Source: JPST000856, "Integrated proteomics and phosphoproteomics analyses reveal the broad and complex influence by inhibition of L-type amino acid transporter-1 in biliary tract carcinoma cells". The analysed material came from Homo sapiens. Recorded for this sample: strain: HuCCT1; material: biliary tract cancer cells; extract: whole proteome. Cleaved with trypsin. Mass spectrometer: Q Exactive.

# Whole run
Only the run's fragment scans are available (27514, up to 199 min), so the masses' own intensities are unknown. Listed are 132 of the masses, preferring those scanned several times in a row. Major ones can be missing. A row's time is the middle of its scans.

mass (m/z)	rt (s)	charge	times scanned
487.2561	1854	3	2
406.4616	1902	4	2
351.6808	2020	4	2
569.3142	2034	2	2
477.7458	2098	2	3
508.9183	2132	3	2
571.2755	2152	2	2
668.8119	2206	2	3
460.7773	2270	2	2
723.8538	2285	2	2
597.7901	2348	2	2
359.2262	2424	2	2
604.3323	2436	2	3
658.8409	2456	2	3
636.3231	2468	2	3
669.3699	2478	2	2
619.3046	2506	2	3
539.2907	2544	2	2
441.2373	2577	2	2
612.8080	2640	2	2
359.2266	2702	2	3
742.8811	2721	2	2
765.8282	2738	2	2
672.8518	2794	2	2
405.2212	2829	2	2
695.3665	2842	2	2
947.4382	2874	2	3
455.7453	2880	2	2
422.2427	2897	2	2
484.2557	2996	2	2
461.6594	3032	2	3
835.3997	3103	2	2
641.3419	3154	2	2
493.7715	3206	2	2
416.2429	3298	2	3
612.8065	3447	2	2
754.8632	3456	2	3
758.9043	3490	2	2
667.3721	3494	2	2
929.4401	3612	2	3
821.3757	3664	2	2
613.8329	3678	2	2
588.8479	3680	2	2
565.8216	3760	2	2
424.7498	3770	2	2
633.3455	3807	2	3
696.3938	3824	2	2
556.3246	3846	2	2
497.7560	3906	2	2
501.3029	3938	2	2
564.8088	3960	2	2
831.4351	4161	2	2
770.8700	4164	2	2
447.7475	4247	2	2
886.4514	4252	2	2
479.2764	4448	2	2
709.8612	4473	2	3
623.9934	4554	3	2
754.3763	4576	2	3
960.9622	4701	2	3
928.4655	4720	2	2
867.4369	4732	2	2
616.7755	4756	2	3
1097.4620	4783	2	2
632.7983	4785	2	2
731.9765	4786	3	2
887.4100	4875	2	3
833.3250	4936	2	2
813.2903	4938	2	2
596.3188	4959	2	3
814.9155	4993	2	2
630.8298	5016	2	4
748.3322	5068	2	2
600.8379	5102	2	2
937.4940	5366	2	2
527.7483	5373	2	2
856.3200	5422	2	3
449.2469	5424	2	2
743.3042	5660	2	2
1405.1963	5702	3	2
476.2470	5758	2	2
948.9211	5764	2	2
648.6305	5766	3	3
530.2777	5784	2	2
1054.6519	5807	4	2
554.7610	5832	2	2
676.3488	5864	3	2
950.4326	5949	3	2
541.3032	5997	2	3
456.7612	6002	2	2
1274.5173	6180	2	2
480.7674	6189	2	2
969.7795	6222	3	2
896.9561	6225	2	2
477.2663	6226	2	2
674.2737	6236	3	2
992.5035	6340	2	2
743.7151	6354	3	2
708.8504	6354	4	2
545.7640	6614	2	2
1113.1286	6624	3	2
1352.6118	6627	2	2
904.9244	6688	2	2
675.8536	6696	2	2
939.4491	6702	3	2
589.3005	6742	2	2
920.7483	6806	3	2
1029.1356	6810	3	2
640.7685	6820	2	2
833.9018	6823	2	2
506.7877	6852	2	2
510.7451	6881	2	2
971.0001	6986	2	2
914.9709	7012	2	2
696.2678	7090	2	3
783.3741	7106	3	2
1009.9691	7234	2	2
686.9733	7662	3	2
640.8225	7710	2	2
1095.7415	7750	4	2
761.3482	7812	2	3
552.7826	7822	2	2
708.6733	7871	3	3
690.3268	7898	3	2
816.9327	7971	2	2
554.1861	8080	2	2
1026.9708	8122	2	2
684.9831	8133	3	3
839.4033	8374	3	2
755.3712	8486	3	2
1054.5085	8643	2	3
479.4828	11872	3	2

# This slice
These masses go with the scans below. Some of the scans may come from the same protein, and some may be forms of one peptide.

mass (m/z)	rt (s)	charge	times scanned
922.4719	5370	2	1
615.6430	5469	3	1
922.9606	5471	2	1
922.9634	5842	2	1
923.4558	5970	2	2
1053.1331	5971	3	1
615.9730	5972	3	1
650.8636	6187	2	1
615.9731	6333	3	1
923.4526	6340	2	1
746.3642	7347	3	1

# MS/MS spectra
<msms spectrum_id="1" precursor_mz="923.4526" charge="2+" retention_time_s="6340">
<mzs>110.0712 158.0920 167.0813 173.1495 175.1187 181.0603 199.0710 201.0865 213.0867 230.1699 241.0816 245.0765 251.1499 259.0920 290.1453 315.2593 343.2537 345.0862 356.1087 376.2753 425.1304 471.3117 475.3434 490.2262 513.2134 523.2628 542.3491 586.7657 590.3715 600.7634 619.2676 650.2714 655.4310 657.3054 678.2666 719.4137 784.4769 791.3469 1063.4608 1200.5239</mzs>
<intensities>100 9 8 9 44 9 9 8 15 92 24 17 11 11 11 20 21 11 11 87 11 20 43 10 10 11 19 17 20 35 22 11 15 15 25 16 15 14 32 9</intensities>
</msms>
Rank 1: [TMT6plex]-IQALQ[Deamidated]QQ[Deamidated]ADEAEDR [toss-up]; [TMT6plex]-IQALQ[Deamidated]Q[Deamidated]QADEAEDR [toss-up]
From: Tropomyosin alpha-4 chain (TPM4, P67936)
Peak annotations for the first candidate: 175.1187 = y1, 290.1453 = y2, 490.2262 = y4, 619.2676 = y5, 343.2537 = b1, 471.3117 = b2, 542.3491 = b3, 655.4310 = b4, 784.4769 = b5, 158.0920 = y1-17, 315.2593 = a1, 230.1699 = tag ion

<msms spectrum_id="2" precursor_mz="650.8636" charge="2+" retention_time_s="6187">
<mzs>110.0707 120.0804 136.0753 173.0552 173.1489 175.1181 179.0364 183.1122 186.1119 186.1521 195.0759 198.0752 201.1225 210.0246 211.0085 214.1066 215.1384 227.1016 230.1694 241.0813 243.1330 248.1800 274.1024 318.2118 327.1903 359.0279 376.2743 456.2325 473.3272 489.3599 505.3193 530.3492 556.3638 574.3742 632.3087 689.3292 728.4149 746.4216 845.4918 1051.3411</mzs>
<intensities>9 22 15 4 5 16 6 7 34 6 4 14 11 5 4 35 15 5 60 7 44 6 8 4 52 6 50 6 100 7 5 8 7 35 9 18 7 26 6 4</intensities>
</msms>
Rank 1: unassigned

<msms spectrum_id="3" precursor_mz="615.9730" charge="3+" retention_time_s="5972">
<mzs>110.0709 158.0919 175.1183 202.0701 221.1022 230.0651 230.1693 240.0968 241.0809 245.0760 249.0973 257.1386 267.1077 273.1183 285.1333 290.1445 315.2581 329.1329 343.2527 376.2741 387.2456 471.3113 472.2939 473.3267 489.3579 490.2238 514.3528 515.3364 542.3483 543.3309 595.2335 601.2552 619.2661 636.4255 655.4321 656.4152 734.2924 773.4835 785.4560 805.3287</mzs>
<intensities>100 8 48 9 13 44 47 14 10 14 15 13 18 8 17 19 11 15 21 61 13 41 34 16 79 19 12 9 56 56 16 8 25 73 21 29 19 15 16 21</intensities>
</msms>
Rank 1: [TMT6plex]-IQ[Deamidated]ALQ[Deamidated]QQADEAEDR [very likely]
From: Tropomyosin alpha-4 chain (TPM4, P67936)
Peak annotations: 175.1183 = y1, 290.1445 = y2, 490.2238 = y4, 619.2661 = y5, 734.2924 = y6, 805.3287 = y7, 343.2527 = b1, 472.2939 = b2, 543.3309 = b3, 656.4152 = b4, 785.4560 = b5, 158.0919 = y1-17, 273.1183 = y2-17, 601.2552 = y5-18, 315.2581 = a1, 515.3364 = a3, 230.1693 = tag ion

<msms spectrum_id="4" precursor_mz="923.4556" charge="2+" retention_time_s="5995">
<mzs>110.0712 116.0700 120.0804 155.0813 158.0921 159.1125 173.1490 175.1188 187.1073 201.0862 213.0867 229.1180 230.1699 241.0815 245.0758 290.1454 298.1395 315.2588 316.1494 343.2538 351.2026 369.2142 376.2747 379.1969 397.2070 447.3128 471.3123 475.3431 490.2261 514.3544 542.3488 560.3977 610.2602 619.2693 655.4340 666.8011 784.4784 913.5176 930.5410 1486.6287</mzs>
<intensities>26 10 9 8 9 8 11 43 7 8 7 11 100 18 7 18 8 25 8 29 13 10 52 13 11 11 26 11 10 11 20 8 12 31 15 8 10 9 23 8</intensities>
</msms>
The same neutral mass as scan 3, in a different charge state and at about the same time. A modification may sit on another residue here, which would move the fragments between the two sites. Recurring here: scan 3's b1, y1, y2, y4 and y5.
Rank 1: [TMT6plex]-IQALQ[Deamidated]Q[Deamidated]QADEAEDR [very likely]
From: Tropomyosin alpha-4 chain (TPM4, P67936)
Peak annotations: 175.1188 = y1, 290.1454 = y2, 490.2261 = y4, 619.2693 = y5, 343.2538 = b1, 471.3123 = b2, 542.3488 = b3, 655.4340 = b4, 784.4784 = b5, 913.5176 = b6, 158.0921 = y1-17, 1486.6287 = y13-17, 315.2588 = a1, 514.3544 = a3, 230.1699 = tag ion

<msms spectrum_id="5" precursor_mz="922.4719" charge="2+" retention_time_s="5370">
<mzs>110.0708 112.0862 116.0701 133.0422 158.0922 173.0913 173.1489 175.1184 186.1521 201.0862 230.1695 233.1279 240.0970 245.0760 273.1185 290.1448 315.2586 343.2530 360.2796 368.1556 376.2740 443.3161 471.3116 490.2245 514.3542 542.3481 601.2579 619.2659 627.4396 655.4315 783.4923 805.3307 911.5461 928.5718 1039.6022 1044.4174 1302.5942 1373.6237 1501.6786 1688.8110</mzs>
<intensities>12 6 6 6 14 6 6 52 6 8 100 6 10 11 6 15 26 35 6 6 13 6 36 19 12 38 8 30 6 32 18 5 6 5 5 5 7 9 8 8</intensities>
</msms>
Against scan 4, the neutral mass is about 1.97 Da lighter. Recurring here: scan 4's b1, b2, b3, b4, y1, y2, y4 and y5. Moved by the same mass: that scan's b6 to 911.5461.
Rank 1: [TMT6plex]-IQALQQQADEAEDR [near certain]
From: Tropomyosin alpha-4 chain (TPM4, P67936)
Peak annotations: 175.1184 = y1, 290.1448 = y2, 490.2245 = y4, 619.2659 = y5, 805.3307 = y7, 1302.5942 = y11, 1373.6237 = y12, 1501.6786 = y13, 343.2530 = b1, 471.3116 = b2, 542.3481 = b3, 655.4315 = b4, 783.4923 = b5, 911.5461 = b6, 1039.6022 = b7, 158.0922 = y1-17, 273.1185 = y2-17, 601.2579 = y5-18, 1044.4174 = y9-17, 315.2586 = a1, 443.3161 = a2, 514.3542 = a3, 627.4396 = a4, 173.0913 = EA-28 internal, 201.0862 = EA internal, 245.0760 = DE internal, 112.0862 = imm. R-17, 230.1695 = tag ion

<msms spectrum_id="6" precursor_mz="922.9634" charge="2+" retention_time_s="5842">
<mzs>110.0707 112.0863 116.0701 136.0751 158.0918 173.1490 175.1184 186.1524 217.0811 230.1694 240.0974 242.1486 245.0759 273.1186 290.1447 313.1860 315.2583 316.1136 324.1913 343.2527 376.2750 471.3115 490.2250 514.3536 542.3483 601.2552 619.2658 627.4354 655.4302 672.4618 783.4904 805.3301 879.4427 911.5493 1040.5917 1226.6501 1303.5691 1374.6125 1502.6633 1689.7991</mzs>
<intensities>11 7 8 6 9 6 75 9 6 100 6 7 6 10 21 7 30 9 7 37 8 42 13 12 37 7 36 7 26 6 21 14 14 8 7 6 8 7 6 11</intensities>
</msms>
Against scan 4, the neutral mass is about 0.98 Da lighter. The peaks in common include that scan's b1, b2, b3, b4, y1, y2, y4 and y5. Moved by the same mass: that scan's b5 to 783.4904.
Rank 1: [TMT6plex]-IQALQQQ[Deamidated]ADEAEDR [near certain]
From: Tropomyosin alpha-4 chain (TPM4, P67936)
Peak annotations: 175.1184 = y1, 290.1447 = y2, 490.2250 = y4, 619.2658 = y5, 805.3301 = y7, 1303.5691 = y11, 1374.6125 = y12, 1502.6633 = y13, 343.2527 = b1, 471.3115 = b2, 542.3483 = b3, 655.4302 = b4, 783.4904 = b5, 911.5493 = b6, 1040.5917 = b7, 1226.6501 = b9, 158.0918 = y1-17, 273.1186 = y2-17, 601.2552 = y5-18, 315.2583 = a1, 514.3536 = a3, 627.4354 = a4, 217.0811 = DE-28 internal, 242.1486 = LQ internal, 245.0759 = DE internal, 313.1860 = QAL internal, 316.1136 = Q[Deamidated]AD internal, 112.0863 = imm. R-17, 230.1694 = tag ion

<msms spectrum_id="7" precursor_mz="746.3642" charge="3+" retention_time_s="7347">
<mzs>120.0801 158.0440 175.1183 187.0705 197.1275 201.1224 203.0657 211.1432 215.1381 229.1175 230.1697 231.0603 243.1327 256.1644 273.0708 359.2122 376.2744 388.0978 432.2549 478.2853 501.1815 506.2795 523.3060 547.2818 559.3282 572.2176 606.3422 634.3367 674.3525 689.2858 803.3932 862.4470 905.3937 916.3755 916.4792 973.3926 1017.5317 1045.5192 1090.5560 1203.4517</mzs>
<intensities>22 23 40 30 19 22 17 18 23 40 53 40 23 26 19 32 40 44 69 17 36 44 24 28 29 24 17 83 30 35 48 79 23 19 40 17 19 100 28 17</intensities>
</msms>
Rank 1: [TMT6plex]-EFQLDLDEIENDN[Deamidated]GTVR [near certain]
From: Cytoskeleton-associated protein 5 (CKAP5, Q14008)
Peak annotations: 175.1183 = y1, 432.2549 = y4, 547.2818 = y5, 905.3937 = y8, 359.2122 = b1, 506.2795 = b2, 634.3367 = b3, 862.4470 = b5, 1090.5560 = b7, 478.2853 = a2, 606.3422 = a3, 120.0801 = imm. F, 230.1697 = tag ion

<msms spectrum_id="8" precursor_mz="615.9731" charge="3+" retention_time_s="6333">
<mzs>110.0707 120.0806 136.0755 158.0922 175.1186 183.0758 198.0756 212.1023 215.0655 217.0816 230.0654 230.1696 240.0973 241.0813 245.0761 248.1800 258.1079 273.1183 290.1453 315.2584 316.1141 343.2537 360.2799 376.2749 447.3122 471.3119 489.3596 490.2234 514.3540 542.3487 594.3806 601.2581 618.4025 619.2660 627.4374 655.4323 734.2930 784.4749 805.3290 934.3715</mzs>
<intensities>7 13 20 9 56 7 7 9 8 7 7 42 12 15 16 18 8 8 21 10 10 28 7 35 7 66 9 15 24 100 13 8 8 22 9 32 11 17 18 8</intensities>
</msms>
The same precursor as scan 3, but 6 min later. A modification may sit on another residue here, which would move the fragments between the two sites. Shared peaks include scan 3's b1, y1, y2, y4, y5, y6 and y7.
Rank 1: [TMT6plex]-IQALQ[Deamidated]QQ[Deamidated]ADEAEDR [very likely]
From: Tropomyosin alpha-4 chain (TPM4, P67936)
Peak annotations: 175.1186 = y1, 290.1453 = y2, 490.2234 = y4, 619.2660 = y5, 734.2930 = y6, 805.3290 = y7, 934.3715 = y8, 343.2537 = b1, 471.3119 = b2, 542.3487 = b3, 655.4323 = b4, 784.4749 = b5, 158.0922 = y1-17, 273.1183 = y2-17, 601.2581 = y5-18, 315.2584 = a1, 514.3540 = a3, 627.4374 = a4, 217.0816 = DE-28 internal, 245.0761 = DE internal, 258.1079 = Q[Deamidated]Q internal, 316.1141 = Q[Deamidated]AD internal, 230.1696 = tag ion

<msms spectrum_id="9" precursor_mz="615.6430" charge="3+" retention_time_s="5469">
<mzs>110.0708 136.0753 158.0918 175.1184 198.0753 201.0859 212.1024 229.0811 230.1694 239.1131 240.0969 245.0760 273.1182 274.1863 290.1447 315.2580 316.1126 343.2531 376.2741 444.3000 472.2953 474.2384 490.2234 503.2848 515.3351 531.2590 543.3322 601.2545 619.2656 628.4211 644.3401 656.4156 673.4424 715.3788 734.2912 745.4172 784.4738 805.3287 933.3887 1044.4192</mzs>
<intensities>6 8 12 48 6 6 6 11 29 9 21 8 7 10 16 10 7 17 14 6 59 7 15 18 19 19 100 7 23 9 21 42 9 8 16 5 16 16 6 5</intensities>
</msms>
The same neutral mass as scan 6, in a different charge state, but 6 min earlier. A modification may sit on another residue here, which would move the fragments between the two sites. Recurring here: that scan's b1, y1, y2, y4, y5 and y7.
Rank 1: [TMT6plex]-IQ[Deamidated]ALQQQADEAEDR [near certain]
From: Tropomyosin alpha-4 chain (TPM4, P67936)
Peak annotations: 175.1184 = y1, 290.1447 = y2, 490.2234 = y4, 619.2656 = y5, 734.2912 = y6, 805.3287 = y7, 933.3887 = y8, 343.2531 = b1, 472.2953 = b2, 543.3322 = b3, 656.4156 = b4, 784.4738 = b5, 158.0918 = y1-17, 273.1182 = y2-17, 601.2545 = y5-18, 1044.4192 = y9-17, 315.2580 = a1, 444.3000 = a2, 515.3351 = a3, 628.4211 = a4, 201.0859 = Q[Deamidated]A internal, 245.0760 = DE internal, 316.1126 = ADE internal, 230.1694 = tag ion

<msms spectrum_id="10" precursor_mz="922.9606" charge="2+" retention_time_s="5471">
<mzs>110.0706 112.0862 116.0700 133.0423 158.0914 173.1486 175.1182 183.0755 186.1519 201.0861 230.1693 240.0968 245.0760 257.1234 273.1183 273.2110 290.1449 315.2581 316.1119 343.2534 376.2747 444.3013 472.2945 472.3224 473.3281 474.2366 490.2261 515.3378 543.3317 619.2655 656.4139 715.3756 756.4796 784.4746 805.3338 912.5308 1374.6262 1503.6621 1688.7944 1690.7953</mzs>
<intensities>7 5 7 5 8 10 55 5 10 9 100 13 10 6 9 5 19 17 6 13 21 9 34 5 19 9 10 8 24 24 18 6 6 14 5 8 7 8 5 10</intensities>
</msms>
The same neutral mass as scan 9, at another charge and at about the same time. Recurring here: that scan's b3, b4, b5, y1, y2, y4, y5 and y7.
Rank 1: [TMT6plex]-IQ[Deamidated]ALQQQADEAEDR [near certain]
From: Tropomyosin alpha-4 chain (TPM4, P67936)
Peak annotations: 175.1182 = y1, 290.1449 = y2, 490.2261 = y4, 619.2655 = y5, 805.3338 = y7, 343.2534 = b1, 472.2945 = b2, 543.3317 = b3, 656.4139 = b4, 784.4746 = b5, 912.5308 = b6, 158.0914 = y1-17, 273.1183 = y2-17, 315.2581 = a1, 444.3013 = a2, 515.3378 = a3, 756.4796 = a5, 201.0861 = Q[Deamidated]A internal, 245.0760 = DE internal, 257.1234 = QQ internal, 316.1119 = ADE internal, 112.0862 = imm. R-17, 230.1693 = tag ion

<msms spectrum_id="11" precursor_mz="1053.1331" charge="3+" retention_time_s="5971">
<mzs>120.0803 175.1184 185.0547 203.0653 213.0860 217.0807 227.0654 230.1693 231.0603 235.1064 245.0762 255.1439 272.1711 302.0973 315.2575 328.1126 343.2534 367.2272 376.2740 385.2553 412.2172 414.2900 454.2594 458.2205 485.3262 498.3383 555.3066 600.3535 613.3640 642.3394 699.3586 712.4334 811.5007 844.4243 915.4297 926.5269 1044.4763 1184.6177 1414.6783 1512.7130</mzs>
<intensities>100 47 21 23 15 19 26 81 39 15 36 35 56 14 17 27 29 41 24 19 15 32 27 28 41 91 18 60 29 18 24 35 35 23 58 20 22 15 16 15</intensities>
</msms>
Rank 1: [TMT6plex]-HSTSGTDEGEDGDEPDDGSNDVVDLLPR [near certain]
From: Cytoskeleton-associated protein 5 (CKAP5, Q14008)
Peak annotations: 175.1184 = y1, 272.1711 = y2, 385.2553 = y3, 498.3383 = y4, 613.3640 = y5, 712.4334 = y6, 811.5007 = y7, 926.5269 = y8, 1184.6177 = y11, 1414.6783 = y13, 367.2272 = b1, 454.2594 = b2, 555.3066 = b3, 642.3394 = b4, 699.3586 = b5, 915.4297 = b7, 458.2205 = b7^2, 1044.4763 = b8, 255.1439 = y2-17, 203.0653 = DD-28 internal, 213.0860 = PD internal, 217.0807 = TD internal, 227.0654 = DE-18 internal, 231.0603 = DD internal, 245.0762 = DE internal, 302.0973 = DEG internal, 328.1126 = PDD internal, 230.1693 = tag ion

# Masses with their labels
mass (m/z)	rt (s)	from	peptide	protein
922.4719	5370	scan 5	[TMT6plex]-IQALQQQADEAEDR	TPM4
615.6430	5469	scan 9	[TMT6plex]-IQ[Deamidated]ALQQQADEAEDR	TPM4
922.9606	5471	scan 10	[TMT6plex]-IQ[Deamidated]ALQQQADEAEDR	TPM4
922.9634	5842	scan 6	[TMT6plex]-IQALQQQ[Deamidated]ADEAEDR	TPM4
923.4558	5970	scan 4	[TMT6plex]-IQALQ[Deamidated]Q[Deamidated]QADEAEDR	TPM4
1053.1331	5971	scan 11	[TMT6plex]-HSTSGTDEGEDGDEPDDGSNDVVDLLPR	CKAP5
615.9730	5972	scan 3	[TMT6plex]-IQ[Deamidated]ALQ[Deamidated]QQADEAEDR	TPM4
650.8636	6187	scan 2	no label	-
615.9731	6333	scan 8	[TMT6plex]-IQALQ[Deamidated]QQ[Deamidated]ADEAEDR	TPM4
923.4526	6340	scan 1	[TMT6plex]-IQALQ[Deamidated]QQ[Deamidated]ADEAEDR (site uncertain)	TPM4
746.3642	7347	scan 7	[TMT6plex]-EFQLDLDEIENDN[Deamidated]GTVR	CKAP5

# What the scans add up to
- Scans 7 and 11: 2 peptides of Cytoskeleton-associated protein 5 (CKAP5, Q14008). These scans cover residues 827-854 and 1483-1499 of its 2032 residues.